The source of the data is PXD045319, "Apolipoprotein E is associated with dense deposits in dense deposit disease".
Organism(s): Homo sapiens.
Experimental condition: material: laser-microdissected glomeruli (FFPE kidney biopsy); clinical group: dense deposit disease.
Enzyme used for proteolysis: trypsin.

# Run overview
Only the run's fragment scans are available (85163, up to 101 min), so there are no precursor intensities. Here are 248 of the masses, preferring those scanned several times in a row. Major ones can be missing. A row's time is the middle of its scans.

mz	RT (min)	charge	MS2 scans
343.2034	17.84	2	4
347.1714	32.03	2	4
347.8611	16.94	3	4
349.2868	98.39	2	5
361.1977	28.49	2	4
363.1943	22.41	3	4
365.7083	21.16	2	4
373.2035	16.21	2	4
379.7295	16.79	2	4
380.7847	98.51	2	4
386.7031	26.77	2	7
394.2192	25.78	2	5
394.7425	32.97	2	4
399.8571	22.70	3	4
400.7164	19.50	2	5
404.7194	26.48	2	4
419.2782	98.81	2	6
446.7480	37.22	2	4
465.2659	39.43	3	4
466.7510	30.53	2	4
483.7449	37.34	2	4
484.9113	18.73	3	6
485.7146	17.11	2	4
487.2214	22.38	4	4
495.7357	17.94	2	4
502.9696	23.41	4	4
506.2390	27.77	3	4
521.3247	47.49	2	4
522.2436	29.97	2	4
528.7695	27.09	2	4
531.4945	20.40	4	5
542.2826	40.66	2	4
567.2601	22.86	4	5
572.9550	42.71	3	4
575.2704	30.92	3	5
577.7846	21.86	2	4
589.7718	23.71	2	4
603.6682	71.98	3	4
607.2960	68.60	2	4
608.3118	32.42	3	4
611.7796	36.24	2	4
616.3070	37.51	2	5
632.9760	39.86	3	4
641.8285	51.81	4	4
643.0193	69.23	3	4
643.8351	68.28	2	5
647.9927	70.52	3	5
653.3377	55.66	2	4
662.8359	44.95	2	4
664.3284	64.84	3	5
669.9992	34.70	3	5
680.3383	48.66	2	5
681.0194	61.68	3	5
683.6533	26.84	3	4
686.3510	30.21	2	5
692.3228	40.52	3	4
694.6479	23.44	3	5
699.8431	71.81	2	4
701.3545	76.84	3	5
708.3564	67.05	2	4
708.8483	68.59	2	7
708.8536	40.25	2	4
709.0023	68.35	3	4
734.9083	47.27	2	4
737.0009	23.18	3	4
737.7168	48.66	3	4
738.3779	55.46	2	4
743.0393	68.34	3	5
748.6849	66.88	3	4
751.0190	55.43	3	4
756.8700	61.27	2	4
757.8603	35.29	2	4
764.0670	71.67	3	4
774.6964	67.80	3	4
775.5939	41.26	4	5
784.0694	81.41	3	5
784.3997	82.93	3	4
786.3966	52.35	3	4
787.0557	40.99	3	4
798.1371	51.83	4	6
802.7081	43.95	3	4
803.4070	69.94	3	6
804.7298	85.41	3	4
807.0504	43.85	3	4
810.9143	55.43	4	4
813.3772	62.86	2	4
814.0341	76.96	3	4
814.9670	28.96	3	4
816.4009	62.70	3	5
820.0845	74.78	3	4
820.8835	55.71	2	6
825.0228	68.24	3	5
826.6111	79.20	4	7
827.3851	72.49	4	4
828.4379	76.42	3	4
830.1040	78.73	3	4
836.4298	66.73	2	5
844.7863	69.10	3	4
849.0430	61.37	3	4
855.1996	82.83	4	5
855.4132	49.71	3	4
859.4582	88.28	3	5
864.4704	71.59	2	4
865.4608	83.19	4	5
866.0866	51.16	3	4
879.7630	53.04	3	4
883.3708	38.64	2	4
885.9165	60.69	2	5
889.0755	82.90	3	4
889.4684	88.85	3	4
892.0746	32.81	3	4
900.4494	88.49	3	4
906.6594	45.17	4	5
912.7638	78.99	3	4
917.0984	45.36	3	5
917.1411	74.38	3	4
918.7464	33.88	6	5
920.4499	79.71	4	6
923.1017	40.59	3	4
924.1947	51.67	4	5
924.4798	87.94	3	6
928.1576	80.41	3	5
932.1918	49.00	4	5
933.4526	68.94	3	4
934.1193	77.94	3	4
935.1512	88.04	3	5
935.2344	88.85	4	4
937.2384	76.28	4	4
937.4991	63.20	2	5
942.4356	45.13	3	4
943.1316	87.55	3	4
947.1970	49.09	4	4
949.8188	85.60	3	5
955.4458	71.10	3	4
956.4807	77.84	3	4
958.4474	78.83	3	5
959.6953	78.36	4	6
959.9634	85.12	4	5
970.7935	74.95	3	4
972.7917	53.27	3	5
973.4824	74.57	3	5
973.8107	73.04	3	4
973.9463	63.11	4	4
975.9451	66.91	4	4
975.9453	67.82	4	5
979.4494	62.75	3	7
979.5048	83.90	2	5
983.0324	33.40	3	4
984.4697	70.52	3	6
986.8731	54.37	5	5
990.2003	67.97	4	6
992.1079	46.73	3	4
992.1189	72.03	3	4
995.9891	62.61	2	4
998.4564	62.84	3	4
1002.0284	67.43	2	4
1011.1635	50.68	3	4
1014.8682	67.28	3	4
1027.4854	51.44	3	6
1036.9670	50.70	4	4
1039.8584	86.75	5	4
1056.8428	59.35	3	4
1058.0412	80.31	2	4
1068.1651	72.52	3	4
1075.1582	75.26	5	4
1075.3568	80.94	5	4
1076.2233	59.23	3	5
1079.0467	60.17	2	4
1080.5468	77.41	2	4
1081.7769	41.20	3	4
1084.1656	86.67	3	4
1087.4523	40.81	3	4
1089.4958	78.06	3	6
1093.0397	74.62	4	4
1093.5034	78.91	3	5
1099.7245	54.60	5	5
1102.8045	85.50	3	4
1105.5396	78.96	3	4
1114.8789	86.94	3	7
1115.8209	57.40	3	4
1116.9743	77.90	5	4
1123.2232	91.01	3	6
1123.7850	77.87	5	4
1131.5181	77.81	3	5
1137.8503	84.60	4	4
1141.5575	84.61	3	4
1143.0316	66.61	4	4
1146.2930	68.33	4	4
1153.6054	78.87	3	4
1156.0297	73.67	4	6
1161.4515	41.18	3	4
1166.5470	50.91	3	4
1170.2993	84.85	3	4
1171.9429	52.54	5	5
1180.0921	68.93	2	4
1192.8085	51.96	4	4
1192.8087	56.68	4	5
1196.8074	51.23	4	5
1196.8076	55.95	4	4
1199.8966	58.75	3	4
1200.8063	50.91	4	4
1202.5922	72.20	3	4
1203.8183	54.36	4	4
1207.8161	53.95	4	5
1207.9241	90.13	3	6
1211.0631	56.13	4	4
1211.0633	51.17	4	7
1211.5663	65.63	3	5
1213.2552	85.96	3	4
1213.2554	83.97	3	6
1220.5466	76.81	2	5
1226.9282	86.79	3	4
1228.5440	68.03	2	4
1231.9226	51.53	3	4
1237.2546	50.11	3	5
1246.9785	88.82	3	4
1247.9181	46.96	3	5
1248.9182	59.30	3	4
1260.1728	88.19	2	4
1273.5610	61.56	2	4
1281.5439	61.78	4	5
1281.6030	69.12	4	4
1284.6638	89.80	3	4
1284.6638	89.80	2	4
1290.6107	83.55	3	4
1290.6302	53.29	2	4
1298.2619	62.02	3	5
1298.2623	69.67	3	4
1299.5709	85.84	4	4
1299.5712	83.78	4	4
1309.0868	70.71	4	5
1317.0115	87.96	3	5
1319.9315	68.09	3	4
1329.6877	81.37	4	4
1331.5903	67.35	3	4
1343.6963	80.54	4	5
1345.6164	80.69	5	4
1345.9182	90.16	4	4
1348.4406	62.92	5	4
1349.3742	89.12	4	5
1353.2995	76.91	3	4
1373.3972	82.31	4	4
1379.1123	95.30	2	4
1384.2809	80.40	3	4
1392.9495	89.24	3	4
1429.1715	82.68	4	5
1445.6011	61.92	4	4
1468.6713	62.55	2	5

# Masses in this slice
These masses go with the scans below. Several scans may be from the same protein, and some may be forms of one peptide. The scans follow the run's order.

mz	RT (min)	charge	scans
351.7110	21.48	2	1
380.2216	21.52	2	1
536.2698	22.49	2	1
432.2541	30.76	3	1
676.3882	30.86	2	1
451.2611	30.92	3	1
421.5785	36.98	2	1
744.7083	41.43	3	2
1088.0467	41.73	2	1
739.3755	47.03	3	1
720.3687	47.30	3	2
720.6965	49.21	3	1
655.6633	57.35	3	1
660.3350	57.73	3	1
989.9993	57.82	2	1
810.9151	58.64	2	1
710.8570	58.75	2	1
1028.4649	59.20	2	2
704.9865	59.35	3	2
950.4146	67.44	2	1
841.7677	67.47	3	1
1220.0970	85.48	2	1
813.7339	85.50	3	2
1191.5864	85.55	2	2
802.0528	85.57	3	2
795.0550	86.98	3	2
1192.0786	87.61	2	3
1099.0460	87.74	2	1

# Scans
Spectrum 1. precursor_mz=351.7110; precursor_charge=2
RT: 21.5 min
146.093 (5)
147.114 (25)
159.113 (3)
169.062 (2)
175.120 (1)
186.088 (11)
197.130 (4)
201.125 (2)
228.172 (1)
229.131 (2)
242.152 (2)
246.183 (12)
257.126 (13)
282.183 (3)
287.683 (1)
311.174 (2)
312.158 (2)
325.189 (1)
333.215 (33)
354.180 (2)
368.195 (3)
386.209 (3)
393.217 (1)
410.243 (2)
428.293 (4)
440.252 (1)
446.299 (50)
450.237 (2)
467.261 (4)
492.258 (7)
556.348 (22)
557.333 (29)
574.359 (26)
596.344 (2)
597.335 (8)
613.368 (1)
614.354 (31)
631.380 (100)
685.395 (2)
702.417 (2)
ID: AGQLSVK
Est. probability: 0.99
Identified fragments:
631.380: y6
446.299: y4
333.215: y3
614.354: y6-17
557.333: y5-17
574.359: y5
147.114: y1
556.348: y5-18
257.126: b3
246.183: y2
186.088: internal GQ
428.293: y4-18
386.209: internal GQLS
201.125: internal LS
229.131: a3
242.152: internal QL
702.417: p
287.683: y5(2+)
228.172: y2-18
613.368: y6-18

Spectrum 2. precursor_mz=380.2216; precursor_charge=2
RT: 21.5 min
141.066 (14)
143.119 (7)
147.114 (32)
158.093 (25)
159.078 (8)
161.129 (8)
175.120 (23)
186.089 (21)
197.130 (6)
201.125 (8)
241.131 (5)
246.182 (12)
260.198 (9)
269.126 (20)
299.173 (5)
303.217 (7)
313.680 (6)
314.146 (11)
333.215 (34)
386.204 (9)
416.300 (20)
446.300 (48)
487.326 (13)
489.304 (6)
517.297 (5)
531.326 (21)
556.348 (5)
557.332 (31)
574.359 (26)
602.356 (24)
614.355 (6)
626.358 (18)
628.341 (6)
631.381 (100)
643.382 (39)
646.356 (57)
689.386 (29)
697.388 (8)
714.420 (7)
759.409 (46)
Relative to scan 1, this peptide measures about 57.02 Da heavier. Shared peaks include scan 1's y1, y2, y3, y4, y5 and y6. Moved by the same mass: that scan's b3 to 314.146.
ID: [+57.0215]-AGQLSVK
Est. probability: 0.90
Identified fragments:
631.381: y6
446.300: y4
333.215: y3
147.114: y1
557.332: y5-17
574.359: y5
158.093: a2
186.089: b2
246.182: y2
314.146: b3
386.204: internal GQLS
201.125: internal LS
614.355: y6-17
556.348: y5-18
299.173: internal GQL

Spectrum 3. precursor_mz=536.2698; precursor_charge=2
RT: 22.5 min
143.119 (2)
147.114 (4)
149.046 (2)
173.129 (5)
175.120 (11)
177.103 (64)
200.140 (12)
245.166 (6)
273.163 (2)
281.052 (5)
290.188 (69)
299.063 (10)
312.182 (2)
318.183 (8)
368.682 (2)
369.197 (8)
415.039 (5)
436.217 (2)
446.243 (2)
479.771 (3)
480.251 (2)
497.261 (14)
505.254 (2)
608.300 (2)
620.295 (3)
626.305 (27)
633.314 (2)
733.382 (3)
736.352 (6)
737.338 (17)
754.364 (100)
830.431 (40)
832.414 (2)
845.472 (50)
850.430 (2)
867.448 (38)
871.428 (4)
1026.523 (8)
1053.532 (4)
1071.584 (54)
ID: [+57.0215]-FLQEQGHR
Est. probability: 0.80
Identified fragments:
754.364: y6
290.188: a2
177.103: a1
867.448: y7
626.305: y5
737.338: y6-17
497.261: y4
175.120: y1
318.183: b2
736.352: y6-18
312.182: y2
368.682: y6-18(2+)
850.430: y7-17
446.243: b3
608.300: y5-18

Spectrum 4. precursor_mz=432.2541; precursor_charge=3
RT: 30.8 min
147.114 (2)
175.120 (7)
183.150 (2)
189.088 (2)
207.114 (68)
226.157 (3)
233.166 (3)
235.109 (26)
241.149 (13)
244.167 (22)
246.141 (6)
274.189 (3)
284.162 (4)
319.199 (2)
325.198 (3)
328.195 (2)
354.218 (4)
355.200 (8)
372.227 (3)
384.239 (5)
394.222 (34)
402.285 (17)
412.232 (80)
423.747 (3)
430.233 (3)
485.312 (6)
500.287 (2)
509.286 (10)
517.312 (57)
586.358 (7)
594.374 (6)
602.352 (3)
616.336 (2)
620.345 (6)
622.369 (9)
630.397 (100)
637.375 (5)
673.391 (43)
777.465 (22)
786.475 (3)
ID: RPASPISTIQPK
Est. probability: 0.99
Identified fragments:
412.232: b4
673.391: y6
394.222: b4-18
244.167: y2
509.286: b5
622.369: b6
586.358: y5
594.374: a6
485.312: y4
246.141: b5-18(2+)
384.239: a4
354.218: y3-18
372.227: y3
325.198: b3
430.233: internal STIQ
786.475: y7
226.157: y2-18
147.114: y1
328.195: y6-18(2+)

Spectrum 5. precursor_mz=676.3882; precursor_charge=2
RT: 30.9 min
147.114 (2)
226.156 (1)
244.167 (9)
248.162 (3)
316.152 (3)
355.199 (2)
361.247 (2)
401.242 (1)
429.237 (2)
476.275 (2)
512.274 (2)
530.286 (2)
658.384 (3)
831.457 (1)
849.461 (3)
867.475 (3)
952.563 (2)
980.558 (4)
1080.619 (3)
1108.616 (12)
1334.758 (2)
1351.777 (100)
ID: [+57.0215]-RPASPISTIQPK
Est. probability: 0.30
Identified fragments:
1351.777: p
1108.616: b10
244.167: y2
980.558: b9
1080.619: a10
867.475: b8
849.461: b8-18
952.563: a9
355.199: y3-17
147.114: y1
226.156: y2-18

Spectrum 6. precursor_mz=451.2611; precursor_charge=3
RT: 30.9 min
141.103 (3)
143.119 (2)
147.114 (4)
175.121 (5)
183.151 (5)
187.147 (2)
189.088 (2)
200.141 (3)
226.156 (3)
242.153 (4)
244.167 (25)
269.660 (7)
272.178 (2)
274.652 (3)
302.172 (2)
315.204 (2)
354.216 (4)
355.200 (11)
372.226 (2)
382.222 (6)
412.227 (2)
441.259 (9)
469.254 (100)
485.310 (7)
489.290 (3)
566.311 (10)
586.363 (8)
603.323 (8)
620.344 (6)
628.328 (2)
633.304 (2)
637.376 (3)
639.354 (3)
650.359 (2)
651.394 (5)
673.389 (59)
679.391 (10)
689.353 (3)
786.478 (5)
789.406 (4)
Against scan 4, the neutral mass is about 57.02 Da heavier. Shared peaks include that scan's y1, y2, y3, y4, y5, y6 and y7. Shifted by that mass: that scan's b3 to 382.222, b4 to 469.254, b5 to 566.311, b6 to 679.391.
ID: [+57.0215]-RPASPISTIQPK
Est. probability: 0.70
Identified fragments:
469.254: b4
673.389: y6
244.167: y2
355.200: y3-17
566.311: b5
679.391: b6
441.259: a4
586.363: y5
485.310: y4
382.222: b3
651.394: a6
786.478: y7
354.216: y3-18
147.114: y1
242.153: internal IQ
226.156: y2-18
274.652: b5-18(2+)
302.172: internal IST
372.226: y3
189.088: internal ST

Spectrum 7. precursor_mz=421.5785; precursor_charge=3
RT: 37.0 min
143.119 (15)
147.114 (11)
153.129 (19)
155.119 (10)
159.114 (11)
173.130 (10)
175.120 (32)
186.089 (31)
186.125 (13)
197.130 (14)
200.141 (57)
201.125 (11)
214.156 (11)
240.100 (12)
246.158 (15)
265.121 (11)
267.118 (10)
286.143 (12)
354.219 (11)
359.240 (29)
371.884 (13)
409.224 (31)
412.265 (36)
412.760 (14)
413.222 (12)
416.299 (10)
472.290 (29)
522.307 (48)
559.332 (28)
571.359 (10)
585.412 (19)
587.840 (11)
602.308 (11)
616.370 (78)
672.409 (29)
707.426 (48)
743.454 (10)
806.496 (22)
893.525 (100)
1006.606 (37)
Compared with scan 1, this peptide measures about 560.31 Da heavier. Moved by the same mass: that scan's y1 to 707.426 (y5 here), y2 to 806.496 (y6 here), y3 to 893.525 (y7 here), y4 to 1006.606 (y8 here).
ID: AGQLSVK[+57.0215]LYAR
Est. probability: 0.90
Identified fragments:
893.525: y7
707.426: y5
522.307: y4
1006.606: y8
175.120: y1
186.089: internal GQ
409.224: y3
559.332: y9-17(2+)
806.496: y6
246.158: y2
240.100: b3-17
201.125: internal LS
354.219: y5(2+)
587.840: y10-17(2+)
173.130: internal LS-28

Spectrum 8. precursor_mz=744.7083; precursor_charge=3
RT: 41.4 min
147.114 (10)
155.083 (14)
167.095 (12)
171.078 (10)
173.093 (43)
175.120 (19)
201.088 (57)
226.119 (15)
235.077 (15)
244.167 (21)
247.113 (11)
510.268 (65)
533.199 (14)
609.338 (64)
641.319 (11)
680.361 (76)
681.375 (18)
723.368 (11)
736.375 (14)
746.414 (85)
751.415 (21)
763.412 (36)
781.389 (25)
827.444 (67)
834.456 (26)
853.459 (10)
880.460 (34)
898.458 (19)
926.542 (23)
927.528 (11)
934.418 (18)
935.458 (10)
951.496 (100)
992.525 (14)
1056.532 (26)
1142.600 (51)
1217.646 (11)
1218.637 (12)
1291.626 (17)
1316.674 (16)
ID: AEATTLH[+57.0215]VAPQGTAM[+15.9949]AVSTFR
Est. probability: 0.65
Identified fragments:
951.496: b9
510.268: y4
609.338: y5
201.088: b2
173.093: a2
763.412: y7-64
880.460: b8
1056.532: y10
834.456: y8-64
781.389: b7
175.120: y1
898.458: y8
1316.674: b13-18
226.119: internal PQ
992.525: y10-64
641.319: y12(2+)

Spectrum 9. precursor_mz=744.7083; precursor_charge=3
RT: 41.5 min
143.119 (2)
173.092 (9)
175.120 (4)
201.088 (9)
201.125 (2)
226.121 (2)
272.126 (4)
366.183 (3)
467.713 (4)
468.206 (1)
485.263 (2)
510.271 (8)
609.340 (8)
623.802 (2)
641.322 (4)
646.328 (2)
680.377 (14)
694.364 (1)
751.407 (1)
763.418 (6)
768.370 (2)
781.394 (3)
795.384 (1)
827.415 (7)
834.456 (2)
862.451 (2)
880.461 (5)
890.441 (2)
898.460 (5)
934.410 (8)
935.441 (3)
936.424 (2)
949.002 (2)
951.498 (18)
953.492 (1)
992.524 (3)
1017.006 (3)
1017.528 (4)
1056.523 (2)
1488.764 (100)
ID: AEATTLH[+57.0215]VAPQGTAM[+15.9949]AVSTFR
Est. probability: 0.70
Identified fragments:
1488.764: b15-64
951.498: b9
680.377: y6
173.092: a2
201.088: b2
510.271: y4
609.340: y5
827.415: y7
763.418: y7-64
880.461: b8
898.460: y8
175.120: y1
641.322: y12(2+)
272.126: b3
992.524: y10-64
781.394: b7
834.456: y8-64
862.451: b8-18
1056.523: y10
768.370: b15-17(2+)
694.364: b14-18(2+)

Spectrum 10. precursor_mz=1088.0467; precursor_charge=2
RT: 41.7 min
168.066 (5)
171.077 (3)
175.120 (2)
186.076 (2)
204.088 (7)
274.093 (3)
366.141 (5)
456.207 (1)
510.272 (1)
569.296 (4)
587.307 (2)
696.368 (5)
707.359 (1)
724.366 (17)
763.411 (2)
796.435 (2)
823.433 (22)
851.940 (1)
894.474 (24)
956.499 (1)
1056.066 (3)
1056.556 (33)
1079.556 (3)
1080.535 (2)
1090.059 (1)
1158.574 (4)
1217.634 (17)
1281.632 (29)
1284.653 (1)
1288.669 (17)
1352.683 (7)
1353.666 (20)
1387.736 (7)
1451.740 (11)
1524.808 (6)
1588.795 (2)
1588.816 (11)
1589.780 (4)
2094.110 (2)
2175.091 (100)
ID: AEATTLHVAPQGTAM[+15.9949]AVSTFR
Est. probability: 0.90
Identified fragments:
2175.091: p
1281.632: y12
894.474: b9
823.433: b8
1288.669: y13-64
1217.634: y12-64
724.366: b7
1451.740: y14
1387.736: y14-64
1524.808: y15-64
696.368: a7
569.296: b6-18
175.120: y1
763.411: y7-64
1588.795: y15
587.307: b6
456.207: b5-18
510.272: y4

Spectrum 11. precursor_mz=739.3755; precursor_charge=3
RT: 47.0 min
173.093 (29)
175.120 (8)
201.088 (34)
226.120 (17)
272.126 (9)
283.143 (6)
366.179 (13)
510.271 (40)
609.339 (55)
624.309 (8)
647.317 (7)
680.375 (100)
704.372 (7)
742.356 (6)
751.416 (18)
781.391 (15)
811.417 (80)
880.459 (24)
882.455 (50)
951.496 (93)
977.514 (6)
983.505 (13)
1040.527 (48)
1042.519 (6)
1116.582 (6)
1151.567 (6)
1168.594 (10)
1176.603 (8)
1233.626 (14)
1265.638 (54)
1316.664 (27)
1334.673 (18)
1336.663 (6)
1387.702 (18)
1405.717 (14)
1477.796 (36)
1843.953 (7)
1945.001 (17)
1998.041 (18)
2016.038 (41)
ID: AEATTLH[+57.0215]VAPQGTAMAVSTFR
Est. probability: 0.70
Identified fragments:
680.375: y6
951.496: b9
811.417: y7
609.339: y5
1265.638: y12
882.455: y8
1040.527: y10
2016.038: y19
510.271: y4
201.088: b2
173.093: a2
1316.664: b13-18
880.459: b8
1387.702: b14-18
1334.673: b13
1998.041: y19-18
226.120: internal PQ
1945.001: y18
781.391: b7
1233.626: b12
1405.717: b14
983.505: y9
1168.594: y11
272.126: b3
175.120: y1
1176.603: b11
624.309: y12-18(2+)
1843.953: y17
283.143: internal PQG
1336.663: y13
1151.567: y11-17

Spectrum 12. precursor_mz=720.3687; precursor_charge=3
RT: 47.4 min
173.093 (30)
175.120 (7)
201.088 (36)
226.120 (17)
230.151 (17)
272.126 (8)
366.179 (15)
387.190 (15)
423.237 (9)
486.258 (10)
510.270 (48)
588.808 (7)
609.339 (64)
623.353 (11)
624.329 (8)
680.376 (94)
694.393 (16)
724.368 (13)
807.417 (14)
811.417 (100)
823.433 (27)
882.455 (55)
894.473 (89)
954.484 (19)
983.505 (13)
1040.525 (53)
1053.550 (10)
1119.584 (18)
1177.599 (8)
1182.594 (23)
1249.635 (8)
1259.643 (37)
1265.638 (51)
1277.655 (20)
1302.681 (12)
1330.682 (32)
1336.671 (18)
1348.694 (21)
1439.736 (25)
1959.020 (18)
Against scan 10, the neutral mass is about 15.99 Da lighter. The peaks in common include scan 10's b7, b8, b9, y1 and y4. Moved by the same mass: that scan's y12 to 1265.638.
ID: AEATTLHVAPQGTAMAVSTFR
Est. probability: 0.99
Identified fragments:
811.417: y7
680.376: y6
894.473: b9
609.339: y5
882.455: y8
1040.525: y10
1265.638: y12
510.270: y4
1259.643: b13-18
201.088: b2
1330.682: b14-18
173.093: a2
823.433: b8
1348.694: b14
1277.655: b13
1336.671: y13
1959.020: y19
1119.584: b11
226.120: internal PQ
724.368: b7
983.505: y9
423.237: y3
272.126: b3
175.120: y1
588.808: b12(2+)

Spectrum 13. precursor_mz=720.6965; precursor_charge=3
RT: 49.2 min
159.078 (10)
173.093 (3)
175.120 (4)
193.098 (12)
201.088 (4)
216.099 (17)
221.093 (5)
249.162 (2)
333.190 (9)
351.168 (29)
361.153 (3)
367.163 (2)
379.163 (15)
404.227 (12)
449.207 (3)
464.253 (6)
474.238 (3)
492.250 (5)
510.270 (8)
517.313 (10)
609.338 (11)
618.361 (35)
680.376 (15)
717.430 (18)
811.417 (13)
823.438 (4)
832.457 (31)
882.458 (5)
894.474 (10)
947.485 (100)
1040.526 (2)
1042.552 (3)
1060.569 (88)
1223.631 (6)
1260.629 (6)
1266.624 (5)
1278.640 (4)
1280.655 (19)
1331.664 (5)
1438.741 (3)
Compared with scan 12, this peptide measures about 0.98 Da heavier. Shared peaks include scan 12's b9, y1, y4, y5, y6, y7, y8 and y10. Moved by the same mass: scan 12's b13 to 1278.640, y12 to 1266.624.
ID: AEATTLHVAPQ[+0.9840]GTAMAVSTFR
Est. probability: 0.98
Identified fragments:
680.376: y6
811.417: y7
609.338: y5
894.474: b9
510.270: y4
1260.629: b13-18
492.250: y9(2+)
1331.664: b14-18
1266.624: y12
882.458: y8
201.088: b2
175.120: y1
1278.640: b13
823.438: b8
173.093: a2
1040.526: y10

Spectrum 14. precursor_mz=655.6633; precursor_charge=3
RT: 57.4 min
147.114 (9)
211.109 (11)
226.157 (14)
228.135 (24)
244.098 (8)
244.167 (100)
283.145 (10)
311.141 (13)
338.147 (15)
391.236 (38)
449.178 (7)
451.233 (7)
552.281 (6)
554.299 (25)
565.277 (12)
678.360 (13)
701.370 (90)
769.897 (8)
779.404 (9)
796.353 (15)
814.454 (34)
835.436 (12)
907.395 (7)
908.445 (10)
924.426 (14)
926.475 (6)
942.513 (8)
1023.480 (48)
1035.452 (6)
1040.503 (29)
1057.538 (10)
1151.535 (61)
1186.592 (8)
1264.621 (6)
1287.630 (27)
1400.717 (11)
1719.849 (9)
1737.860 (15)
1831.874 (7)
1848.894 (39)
ID: VQEAHLTEDQIFYFPK
Est. probability: 0.99
Identified fragments:
244.167: y2
701.370: y5
1151.535: b10
1023.480: b9
1848.894: y15-17
391.236: y3
814.454: y6
1287.630: y10
554.299: y4
228.135: b2
1737.860: y14
338.147: internal EAH
226.157: y2-18
678.360: b6
311.141: internal FY
565.277: b5
211.109: b2-17
1400.717: y11
1057.538: y8
908.445: b8
283.145: b5(2+)
779.404: b7
147.114: y1
1719.849: y14-18
1186.592: y9
942.513: y7
451.233: internal EAHL
1264.621: b11
552.281: internal QIFY

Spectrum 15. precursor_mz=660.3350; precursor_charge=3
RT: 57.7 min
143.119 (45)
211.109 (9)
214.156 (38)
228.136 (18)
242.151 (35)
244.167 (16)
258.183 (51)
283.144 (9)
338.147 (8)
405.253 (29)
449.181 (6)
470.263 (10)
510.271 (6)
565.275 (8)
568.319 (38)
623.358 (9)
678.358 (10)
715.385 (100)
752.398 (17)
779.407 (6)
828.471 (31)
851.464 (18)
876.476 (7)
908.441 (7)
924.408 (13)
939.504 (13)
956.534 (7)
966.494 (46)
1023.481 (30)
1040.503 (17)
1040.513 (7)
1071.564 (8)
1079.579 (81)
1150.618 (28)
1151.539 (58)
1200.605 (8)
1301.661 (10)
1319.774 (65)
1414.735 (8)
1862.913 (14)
ID: no peptide assigned

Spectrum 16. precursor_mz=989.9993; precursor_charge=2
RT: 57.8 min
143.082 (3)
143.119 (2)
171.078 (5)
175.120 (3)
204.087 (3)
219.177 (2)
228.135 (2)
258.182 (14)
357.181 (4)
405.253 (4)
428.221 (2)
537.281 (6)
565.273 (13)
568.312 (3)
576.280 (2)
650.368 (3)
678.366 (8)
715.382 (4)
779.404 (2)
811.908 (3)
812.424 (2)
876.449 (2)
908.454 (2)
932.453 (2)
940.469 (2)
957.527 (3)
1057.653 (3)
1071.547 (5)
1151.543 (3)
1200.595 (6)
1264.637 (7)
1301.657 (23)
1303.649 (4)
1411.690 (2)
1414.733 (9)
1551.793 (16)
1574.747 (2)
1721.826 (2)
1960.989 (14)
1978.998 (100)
ID: no confident match

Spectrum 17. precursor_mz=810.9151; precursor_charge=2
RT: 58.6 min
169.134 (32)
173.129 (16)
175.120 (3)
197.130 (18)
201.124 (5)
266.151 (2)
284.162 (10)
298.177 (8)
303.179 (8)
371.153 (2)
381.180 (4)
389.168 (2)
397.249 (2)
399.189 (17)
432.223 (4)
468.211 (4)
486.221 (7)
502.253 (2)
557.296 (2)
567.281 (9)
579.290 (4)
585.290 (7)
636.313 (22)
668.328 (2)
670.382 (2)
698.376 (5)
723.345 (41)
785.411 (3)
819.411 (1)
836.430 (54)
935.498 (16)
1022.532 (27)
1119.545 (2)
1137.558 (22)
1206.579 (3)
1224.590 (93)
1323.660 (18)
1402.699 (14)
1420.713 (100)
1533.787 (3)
ID: SLPVSDSVLSGFEQR
Est. probability: 0.99
Identified fragments:
1420.713: y13
1224.590: y11
836.430: y7
723.345: y6
169.134: internal PV-28
1022.532: y9
1137.558: y10
636.313: y5
197.130: internal PV
1323.660: y12
399.189: internal PVSD
935.498: y8
173.129: a2
1402.699: y13-18
284.162: internal PVS
298.177: b3
303.179: y2
486.221: internal PVSDS
585.290: internal PVSDSV
201.124: b2
579.290: y4
432.223: y3
785.411: b8
1533.787: y14
175.120: y1
1206.579: y11-18
1119.545: y10-18
397.249: b4
266.151: internal PVS-18
389.168: internal VSDS
668.328: b7-18
819.411: y7-17

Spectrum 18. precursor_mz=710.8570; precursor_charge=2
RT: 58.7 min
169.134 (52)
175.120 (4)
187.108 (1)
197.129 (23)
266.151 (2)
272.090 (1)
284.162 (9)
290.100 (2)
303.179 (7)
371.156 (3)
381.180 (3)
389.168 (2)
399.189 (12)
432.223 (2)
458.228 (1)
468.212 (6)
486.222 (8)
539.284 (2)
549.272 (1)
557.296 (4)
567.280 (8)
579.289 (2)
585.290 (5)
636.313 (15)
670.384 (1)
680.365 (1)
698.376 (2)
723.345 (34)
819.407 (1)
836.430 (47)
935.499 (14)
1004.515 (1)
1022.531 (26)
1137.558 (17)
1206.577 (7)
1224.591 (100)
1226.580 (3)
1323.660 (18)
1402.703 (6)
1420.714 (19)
Against scan 17, the neutral mass is about 200.12 Da lighter. The peaks in common include that scan's y5, y6, y7, y8, y9, y10, y11 and y12. Moved by the same mass: scan 17's b4 to 197.129 (b2 here), b8 to 585.290 (b6 here).
ID: PVSDSVLSGFEQR
Est. probability: 0.99
Identified fragments:
1224.591: y11
169.134: a2
836.430: y7
723.345: y6
1022.531: y9
197.129: b2
1420.714: p
1323.660: y12
1137.558: y10
636.313: y5
935.499: y8
399.189: b4
284.162: b3
486.222: b5
567.280: b6-18
1206.577: y11-18
303.179: y2
468.212: b5-18
585.290: b6
557.296: a6
175.120: y1
381.180: b4-18
579.289: y4
698.376: b7
389.168: internal VSDS
432.223: y3
266.151: b3-18
290.100: internal SDS
819.407: y7-17
670.384: a7
680.365: b7-18
272.090: internal SDS-18
1004.515: y9-18
187.108: internal VS
458.228: a5

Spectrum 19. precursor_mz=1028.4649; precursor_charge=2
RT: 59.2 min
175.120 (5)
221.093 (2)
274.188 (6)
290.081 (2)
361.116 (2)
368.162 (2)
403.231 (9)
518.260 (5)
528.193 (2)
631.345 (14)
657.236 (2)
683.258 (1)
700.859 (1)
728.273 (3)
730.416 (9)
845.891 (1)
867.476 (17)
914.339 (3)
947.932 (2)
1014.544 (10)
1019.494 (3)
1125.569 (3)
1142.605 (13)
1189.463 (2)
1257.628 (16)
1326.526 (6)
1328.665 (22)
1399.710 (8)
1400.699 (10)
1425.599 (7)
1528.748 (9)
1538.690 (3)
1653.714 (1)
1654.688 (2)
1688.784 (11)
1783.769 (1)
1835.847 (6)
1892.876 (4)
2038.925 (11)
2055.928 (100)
ID: YGFC[+57.0215]EAADQFHVLDEVR
Est. probability: 0.99
Identified fragments:
2055.928: p
1328.665: y11
867.476: y7
1257.628: y10
631.345: y5
1142.605: y9
1688.784: y14
1014.544: y8
1528.748: y13
730.416: y6
403.231: y3
1399.710: y12
1425.599: b12
1326.526: b11
1835.847: y15
274.188: y2
518.260: y4
175.120: y1
1892.876: y16
1538.690: b13
1125.569: y9-17
914.339: b8
728.273: b6
290.081: internal C[+57.0215]E
368.162: b3
528.193: b4
657.236: b5
221.093: b2
1189.463: b10
1653.714: b14

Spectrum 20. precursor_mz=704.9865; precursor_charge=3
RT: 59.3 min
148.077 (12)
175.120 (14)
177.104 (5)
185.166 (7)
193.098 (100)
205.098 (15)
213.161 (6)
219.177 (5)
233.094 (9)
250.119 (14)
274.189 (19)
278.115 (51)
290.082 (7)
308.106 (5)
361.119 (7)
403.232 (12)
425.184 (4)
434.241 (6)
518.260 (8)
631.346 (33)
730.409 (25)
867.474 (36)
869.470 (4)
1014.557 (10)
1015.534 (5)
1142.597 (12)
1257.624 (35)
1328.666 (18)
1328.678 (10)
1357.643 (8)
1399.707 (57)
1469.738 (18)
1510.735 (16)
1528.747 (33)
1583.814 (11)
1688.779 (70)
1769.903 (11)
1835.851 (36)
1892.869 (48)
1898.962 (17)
Compared with scan 19, this peptide measures about 57.02 Da heavier. Shared peaks include scan 19's y9, y10, y11, y12, y13, y14, y15 and y16. Shifted by that mass: scan 19's b2 to 278.115, b3 to 425.184.
ID: [+57.0215]-YGFC[+57.0215]EAADQFHVLDEVR
Est. probability: 0.85
Identified fragments:
193.098: a1
1688.779: y14
1399.707: y12
278.115: b2
1892.869: y16
1835.851: y15
867.474: y7
1257.624: y10
1528.747: y13
631.346: y5
730.409: y6
274.189: y2
1328.666: y11
1510.735: y13-18
205.098: internal GF
175.120: y1
250.119: a2
1142.597: y9
403.232: y3
518.260: y4
361.119: internal C[+57.0215]EA
290.082: internal C[+57.0215]E
185.166: internal VL-28
434.241: y7(2+)
213.161: internal VL
308.106: internal FC[+57.0215]
177.104: internal GF-28
425.184: b3

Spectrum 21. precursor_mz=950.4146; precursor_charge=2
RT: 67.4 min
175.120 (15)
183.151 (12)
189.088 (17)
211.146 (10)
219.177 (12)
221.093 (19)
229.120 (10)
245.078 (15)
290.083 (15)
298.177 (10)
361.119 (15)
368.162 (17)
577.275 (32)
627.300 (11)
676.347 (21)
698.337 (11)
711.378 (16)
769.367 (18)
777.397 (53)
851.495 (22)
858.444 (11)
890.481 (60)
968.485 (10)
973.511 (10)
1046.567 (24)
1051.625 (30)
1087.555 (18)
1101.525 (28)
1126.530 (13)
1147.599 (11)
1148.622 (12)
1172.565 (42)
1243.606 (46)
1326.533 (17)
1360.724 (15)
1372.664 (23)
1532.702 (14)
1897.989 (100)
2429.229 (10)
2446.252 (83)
Relative to scan 19, the neutral mass is about 156.10 Da lighter. Recurring here: scan 19's b2, b3 and b11. Moved by the same mass: that scan's y7 to 711.378 (y6 here), y8 to 858.444 (y7 here), y10 to 1101.525 (y9 here), y11 to 1172.565 (y10 here), y12 to 1243.606 (y11 here).
ID: YGFC[+57.0215]EAADQFHVLDEV
Est. probability: 0.99
Identified fragments:
1243.606: y11
1172.565: y10
1101.525: y9
1372.664: y12
221.093: b2
1326.533: b11
368.162: b3
711.378: y6
361.119: internal C[+57.0215]EA
1532.702: y13
858.444: y7
229.120: y2-18
968.485: y8-18

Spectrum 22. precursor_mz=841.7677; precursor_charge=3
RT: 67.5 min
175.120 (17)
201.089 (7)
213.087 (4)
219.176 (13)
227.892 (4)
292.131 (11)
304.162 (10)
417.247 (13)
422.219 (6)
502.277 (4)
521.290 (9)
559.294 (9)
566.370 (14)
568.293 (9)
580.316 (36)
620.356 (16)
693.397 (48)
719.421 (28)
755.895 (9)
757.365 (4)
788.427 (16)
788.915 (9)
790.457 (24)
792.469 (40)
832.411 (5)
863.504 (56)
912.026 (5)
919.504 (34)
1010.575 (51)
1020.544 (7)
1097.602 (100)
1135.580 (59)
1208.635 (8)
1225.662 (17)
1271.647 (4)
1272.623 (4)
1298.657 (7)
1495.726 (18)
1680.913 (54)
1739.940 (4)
ID: GAVH[+57.0215]VVVAETDYQSFAVLYLER
Est. probability: 0.60
Identified fragments:
1097.602: y9
1135.580: b11
863.504: y7
1010.575: y8
693.397: y5
792.469: y6
580.316: y4
919.504: b9
719.421: b7
790.457: b8
1495.726: b14-18
1225.662: y10
175.120: y1
620.356: b6
417.247: y3
292.131: internal YQ
304.162: y2
568.293: b11(2+)
559.294: b11-18(2+)
521.290: b5
1208.635: y10-17
1298.657: b12
201.089: internal AE
1020.544: b10
422.219: b4
757.365: b14(2+)

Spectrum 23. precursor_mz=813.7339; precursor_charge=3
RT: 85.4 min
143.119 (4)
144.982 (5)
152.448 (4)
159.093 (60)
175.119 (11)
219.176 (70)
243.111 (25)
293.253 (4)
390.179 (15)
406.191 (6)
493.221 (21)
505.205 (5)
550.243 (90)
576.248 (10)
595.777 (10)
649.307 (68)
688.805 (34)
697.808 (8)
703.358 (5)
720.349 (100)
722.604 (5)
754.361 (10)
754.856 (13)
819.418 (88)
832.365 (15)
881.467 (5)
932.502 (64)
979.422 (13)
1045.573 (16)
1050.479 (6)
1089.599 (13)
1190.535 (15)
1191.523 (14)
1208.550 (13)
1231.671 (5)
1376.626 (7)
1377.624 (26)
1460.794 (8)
ID: [+57.0215]-ANFDAQQFAGTWLLVAVGSAC[+57.0215]R
Est. probability: 0.65
Identified fragments:
720.349: y7
550.243: y5
819.418: y8
649.307: y6
932.502: y9
159.093: W immonium
243.111: b2
493.221: y4
1045.573: y10
832.365: b7
1190.535: b11-18
390.179: b3
1191.523: b11-17
979.422: b8
1208.550: b11
175.119: y1
576.248: b5
1460.794: y14
1376.626: b12-18
406.191: y3
1050.479: b9
1231.671: y11
505.205: b4

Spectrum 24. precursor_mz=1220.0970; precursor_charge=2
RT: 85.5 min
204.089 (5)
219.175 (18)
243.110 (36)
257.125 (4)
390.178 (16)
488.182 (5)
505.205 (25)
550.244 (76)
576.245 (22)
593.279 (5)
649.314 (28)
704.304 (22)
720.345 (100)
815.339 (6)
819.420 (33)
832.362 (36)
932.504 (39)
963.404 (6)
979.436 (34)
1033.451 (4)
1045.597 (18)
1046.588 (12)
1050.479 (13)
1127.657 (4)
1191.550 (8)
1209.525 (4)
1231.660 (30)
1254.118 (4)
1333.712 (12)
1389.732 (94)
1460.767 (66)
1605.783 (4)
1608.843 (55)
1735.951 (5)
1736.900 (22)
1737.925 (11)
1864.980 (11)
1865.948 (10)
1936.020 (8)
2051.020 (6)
ID: [+57.0215]-ANFDAQQFAGTWLLVAVGSAC[+57.0215]R
Est. probability: 0.70
Identified fragments:
720.345: y7
1389.732: y13
550.244: y5
1460.767: y14
932.504: y9
243.110: b2
832.362: b7
979.436: b8
819.420: y8
1231.660: y11
649.314: y6
505.205: b4
704.304: b6
576.245: b5
1045.597: y10
390.178: b3
1050.479: b9
815.339: b7-17
488.182: b4-17
1033.451: b9-17
257.125: internal QQ

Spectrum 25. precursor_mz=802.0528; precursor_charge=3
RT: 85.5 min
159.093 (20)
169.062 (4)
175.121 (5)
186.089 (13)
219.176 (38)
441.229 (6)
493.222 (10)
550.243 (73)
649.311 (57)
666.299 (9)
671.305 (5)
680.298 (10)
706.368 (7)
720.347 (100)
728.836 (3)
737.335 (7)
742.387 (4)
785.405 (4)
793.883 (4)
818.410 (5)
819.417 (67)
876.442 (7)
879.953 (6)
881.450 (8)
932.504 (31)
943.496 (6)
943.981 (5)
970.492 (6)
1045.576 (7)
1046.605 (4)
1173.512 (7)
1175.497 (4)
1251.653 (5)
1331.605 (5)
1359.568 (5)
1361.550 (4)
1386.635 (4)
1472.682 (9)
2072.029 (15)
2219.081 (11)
ID: ANFDAQQFAGTWLLVAVGSAC[+57.0215]R plus a sodium ion in place of a proton (+21.982 Da), site not determined
Est. probability: 0.90
Identified fragments:
720.347: y7
550.243: y5
819.417: y8
649.311: y6
932.504: y9
159.093: W immonium
2072.029: y19
186.089: b2
2219.081: y20
493.222: y4
1472.682: b13
1173.512: b11
1045.576: y10
1359.568: b12
175.121: y1
169.062: b2-17

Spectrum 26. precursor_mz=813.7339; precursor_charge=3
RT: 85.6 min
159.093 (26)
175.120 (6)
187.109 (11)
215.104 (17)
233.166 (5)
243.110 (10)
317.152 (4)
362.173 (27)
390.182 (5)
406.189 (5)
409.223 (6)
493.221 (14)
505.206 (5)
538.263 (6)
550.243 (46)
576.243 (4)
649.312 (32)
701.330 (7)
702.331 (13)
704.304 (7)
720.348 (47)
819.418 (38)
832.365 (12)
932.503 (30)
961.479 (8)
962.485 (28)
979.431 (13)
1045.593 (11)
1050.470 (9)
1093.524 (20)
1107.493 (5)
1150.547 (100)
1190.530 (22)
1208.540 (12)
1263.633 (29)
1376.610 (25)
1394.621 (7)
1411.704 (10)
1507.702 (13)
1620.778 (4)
Against scan 25, the neutral mass is about 35.04 Da heavier. Shared peaks include scan 25's y1, y4, y5, y6, y7, y8, y9 and y10. Moved by the same mass: that scan's b11 to 1208.540, b12 to 1394.621, b13 to 1507.702.
ID: [+57.0215]-ANFDAQQFAGTWLLVAVGSAC[+57.0215]R
Est. probability: 0.70
Identified fragments:
720.348: y7
550.243: y5
819.418: y8
649.312: y6
932.503: y9
159.093: W immonium
1376.610: b12-18
1190.530: b11-18
493.221: y4
1507.702: b13
979.431: b8
832.365: b7
1208.540: b11
1045.593: y10
243.110: b2
1050.470: b9
1394.621: b12
704.304: b6
175.120: y1
390.182: b3
1107.493: b10
505.206: b4
406.189: y3
1620.778: b14
576.243: b5

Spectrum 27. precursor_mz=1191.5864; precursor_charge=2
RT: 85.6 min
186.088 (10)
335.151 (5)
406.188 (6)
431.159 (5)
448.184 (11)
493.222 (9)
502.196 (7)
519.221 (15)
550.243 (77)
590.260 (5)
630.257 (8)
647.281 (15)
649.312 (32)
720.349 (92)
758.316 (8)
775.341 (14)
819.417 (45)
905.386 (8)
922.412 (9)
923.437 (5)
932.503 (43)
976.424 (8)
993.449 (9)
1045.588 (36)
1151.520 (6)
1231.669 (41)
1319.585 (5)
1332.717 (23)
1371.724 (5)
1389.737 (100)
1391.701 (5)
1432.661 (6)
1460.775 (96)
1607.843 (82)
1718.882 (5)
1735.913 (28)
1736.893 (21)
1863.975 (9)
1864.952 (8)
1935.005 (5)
Against scan 25, the neutral mass is about 21.98 Da lighter. Recurring here: scan 25's b2, y4, y5, y6, y7, y8, y9 and y10. Moved by the same mass: scan 25's b11 to 1151.520.
ID: ANFDAQQFAGTWLLVAVGSAC[+57.0215]R
Est. probability: 0.99
Identified fragments:
1389.737: y13
1460.775: y14
720.349: y7
1607.843: y15
550.243: y5
819.417: y8
932.503: y9
1231.669: y11
1045.588: y10
649.312: y6
1735.913: y16
1332.717: y12
647.281: b6
519.221: b5
775.341: b7
448.184: b4
186.088: b2
922.412: b8
1863.975: y17
993.449: b9
493.222: y4
630.257: b6-17
758.316: b7-17
976.424: b9-17
905.386: b8-17
502.196: b5-17
406.188: y3
1432.661: b13-18
1151.520: b11
1371.724: y13-18
1718.882: y16-17
431.159: b4-17
1935.005: y18
335.151: y2
1319.585: b12-18

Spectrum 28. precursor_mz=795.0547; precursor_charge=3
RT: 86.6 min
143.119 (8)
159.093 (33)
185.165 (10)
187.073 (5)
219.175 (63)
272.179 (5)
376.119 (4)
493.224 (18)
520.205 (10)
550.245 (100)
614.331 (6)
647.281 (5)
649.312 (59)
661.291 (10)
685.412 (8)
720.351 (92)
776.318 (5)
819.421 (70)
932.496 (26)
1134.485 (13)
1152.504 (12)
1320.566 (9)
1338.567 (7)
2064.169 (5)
Relative to scan 27, this peptide measures about 0.98 Da heavier. Shared peaks include that scan's y4, y5, y6, y7, y8 and y9. Shifted by that mass: that scan's b2 to 187.073, b5 to 520.205, b7 to 776.318, b11 to 1152.504.
ID: AN[+0.9840]FDAQQFAGTWLLVAVGSAC[+57.0215]R
Est. probability: 0.95
Identified fragments:
550.245: y5
720.351: y7
819.421: y8
649.312: y6
159.093: W immonium
932.496: y9
493.224: y4
1134.485: b11-18
1152.504: b11
520.205: b5
1320.566: b12-18
1338.567: b12
776.318: b7
187.073: b2

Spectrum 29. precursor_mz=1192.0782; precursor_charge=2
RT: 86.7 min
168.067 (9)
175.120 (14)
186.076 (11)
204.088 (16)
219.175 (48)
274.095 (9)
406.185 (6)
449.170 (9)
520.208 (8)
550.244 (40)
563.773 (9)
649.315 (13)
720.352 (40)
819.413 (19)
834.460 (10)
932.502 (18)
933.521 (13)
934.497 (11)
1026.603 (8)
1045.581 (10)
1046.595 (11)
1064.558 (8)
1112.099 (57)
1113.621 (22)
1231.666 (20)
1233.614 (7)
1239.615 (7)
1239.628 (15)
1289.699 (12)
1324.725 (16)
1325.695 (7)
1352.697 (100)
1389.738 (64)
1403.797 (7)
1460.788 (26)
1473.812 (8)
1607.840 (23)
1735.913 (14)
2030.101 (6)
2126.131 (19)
Same neutral mass as scan 28, at another charge and at about the same time. Recurring here: that scan's b5, y5, y6, y7, y8 and y9.
ID: AN[+0.9840]FDAQQFAGTWLLVAVGSAC[+57.0215]R
Est. probability: 0.95
Identified fragments:
1389.738: y13
550.244: y5
720.352: y7
1460.788: y14
1607.840: y15
1231.666: y11
819.413: y8
932.502: y9
175.120: y1
1735.913: y16
649.315: y6
1045.581: y10
449.170: b4
520.208: b5
406.185: y3

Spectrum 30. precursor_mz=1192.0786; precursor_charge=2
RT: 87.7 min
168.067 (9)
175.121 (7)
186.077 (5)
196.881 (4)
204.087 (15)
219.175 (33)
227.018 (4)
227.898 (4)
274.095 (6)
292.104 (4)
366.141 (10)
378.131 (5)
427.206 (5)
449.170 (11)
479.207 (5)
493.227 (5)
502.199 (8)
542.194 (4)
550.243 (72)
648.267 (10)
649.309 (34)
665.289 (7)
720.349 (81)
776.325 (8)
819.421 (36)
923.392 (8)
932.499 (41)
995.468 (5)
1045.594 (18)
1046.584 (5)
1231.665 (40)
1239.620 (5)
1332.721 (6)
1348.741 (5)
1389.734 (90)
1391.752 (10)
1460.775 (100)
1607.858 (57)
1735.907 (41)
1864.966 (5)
The same neutral mass as scan 28, in a different charge state. Recurring here: scan 28's b7, y4, y5, y6, y7, y8 and y9.
ID: AN[+0.9840]FDAQQFAGTWLLVAVGSAC[+57.0215]R
Est. probability: 0.98
Identified fragments:
1460.775: y14
1389.734: y13
720.349: y7
550.243: y5
1607.858: y15
1735.907: y16
932.499: y9
1231.665: y11
819.421: y8
649.309: y6
1045.594: y10
449.170: b4
648.267: b6
776.325: b7
502.199: b5-18
923.392: b8
175.121: y1
1332.721: y12
493.227: y4
378.131: internal N[+0.9840]FD

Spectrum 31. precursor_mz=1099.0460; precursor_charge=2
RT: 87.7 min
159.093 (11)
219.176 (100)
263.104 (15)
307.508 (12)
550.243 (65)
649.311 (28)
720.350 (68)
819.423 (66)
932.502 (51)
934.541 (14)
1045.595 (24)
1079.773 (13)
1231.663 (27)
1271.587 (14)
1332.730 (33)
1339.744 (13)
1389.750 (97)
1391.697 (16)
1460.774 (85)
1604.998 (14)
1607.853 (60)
Against scan 27, this peptide measures about 185.08 Da lighter. The peaks in common include that scan's y8, y9, y10, y11, y12, y13, y14 and y15. Moved by the same mass: that scan's b4 to 263.104 (b2 here).
ID: FDAQQFAGTWLLVAVGSAC[+57.0215]R
Est. probability: 0.99
Identified fragments:
1389.750: y13
1460.774: y14
720.350: y7
819.423: y8
550.243: y5
1607.853: y15
932.502: y9
1332.730: y12
649.311: y6
1231.663: y11
1045.595: y10
263.104: b2
159.093: W immonium

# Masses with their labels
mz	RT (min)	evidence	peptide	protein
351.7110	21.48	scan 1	AGQLSVK	C8G
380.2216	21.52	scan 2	[+57.0215]-AGQLSVK	C8G
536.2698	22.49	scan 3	[+57.0215]-FLQEQGHR (uncertain)	C8G, if the peptide is right
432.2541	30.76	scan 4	RPASPISTIQPK	C8G
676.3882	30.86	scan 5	[+57.0215]-RPASPISTIQPK (only a guess)	C8G, if the peptide is right
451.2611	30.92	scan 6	[+57.0215]-RPASPISTIQPK (uncertain)	C8G, if the peptide is right
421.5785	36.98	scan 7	AGQLSVK[+57.0215]LYAR	C8G
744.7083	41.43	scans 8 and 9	AEATTLH[+57.0215]VAPQGTAM[+15.9949]AVSTFR (uncertain)	C8G, if the peptide is right
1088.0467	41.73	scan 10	AEATTLHVAPQGTAM[+15.9949]AVSTFR	C8G
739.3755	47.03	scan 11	AEATTLH[+57.0215]VAPQGTAMAVSTFR (uncertain)	C8G, if the peptide is right
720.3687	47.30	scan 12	AEATTLHVAPQGTAMAVSTFR	C8G
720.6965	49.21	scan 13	AEATTLHVAPQ[+0.9840]GTAMAVSTFR	C8G
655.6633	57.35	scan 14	VQEAHLTEDQIFYFPK	C8G
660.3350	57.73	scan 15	not assigned	-
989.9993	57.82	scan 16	not assigned	-
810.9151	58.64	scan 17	SLPVSDSVLSGFEQR	C8G
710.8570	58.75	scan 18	PVSDSVLSGFEQR	C8G
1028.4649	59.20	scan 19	YGFC[+57.0215]EAADQFHVLDEVR	C8G
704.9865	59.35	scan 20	[+57.0215]-YGFC[+57.0215]EAADQFHVLDEVR	C8G
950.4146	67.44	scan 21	YGFC[+57.0215]EAADQFHVLDEV	C8G
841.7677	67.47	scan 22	GAVH[+57.0215]VVVAETDYQSFAVLYLER (uncertain)	C8G, if the peptide is right
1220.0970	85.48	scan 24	[+57.0215]-ANFDAQQFAGTWLLVAVGSAC[+57.0215]R (uncertain)	C8G, if the peptide is right
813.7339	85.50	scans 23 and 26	[+57.0215]-ANFDAQQFAGTWLLVAVGSAC[+57.0215]R (uncertain)	C8G, if the peptide is right
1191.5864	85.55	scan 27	ANFDAQQFAGTWLLVAVGSAC[+57.0215]R	C8G
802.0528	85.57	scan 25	ANFDAQQFAGTWLLVAVGSAC[+57.0215]R and a sodium ion in place of a proton (+21.982 Da), position not fixed by the fragments	C8G
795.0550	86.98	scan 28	AN[+0.9840]FDAQQFAGTWLLVAVGSAC[+57.0215]R	C8G
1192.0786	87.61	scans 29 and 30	AN[+0.9840]FDAQQFAGTWLLVAVGSAC[+57.0215]R	C8G
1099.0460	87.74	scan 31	FDAQQFAGTWLLVAVGSAC[+57.0215]R	C8G

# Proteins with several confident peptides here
- Scans 1, 2, 4, 7, 10, 12, 13, 14, 17, 18, 19, 20, 21, 25, 27, 28, 29, 30 and 31: 11 peptides of Complement component C8 gamma chain (C8G, P07360). These scans cover residues 28-61, 70-90 and 143-201 of its 202 residues. Scans 3, 5, 6, 8, 9, 11, 22, 23, 24 and 26 may belong here too.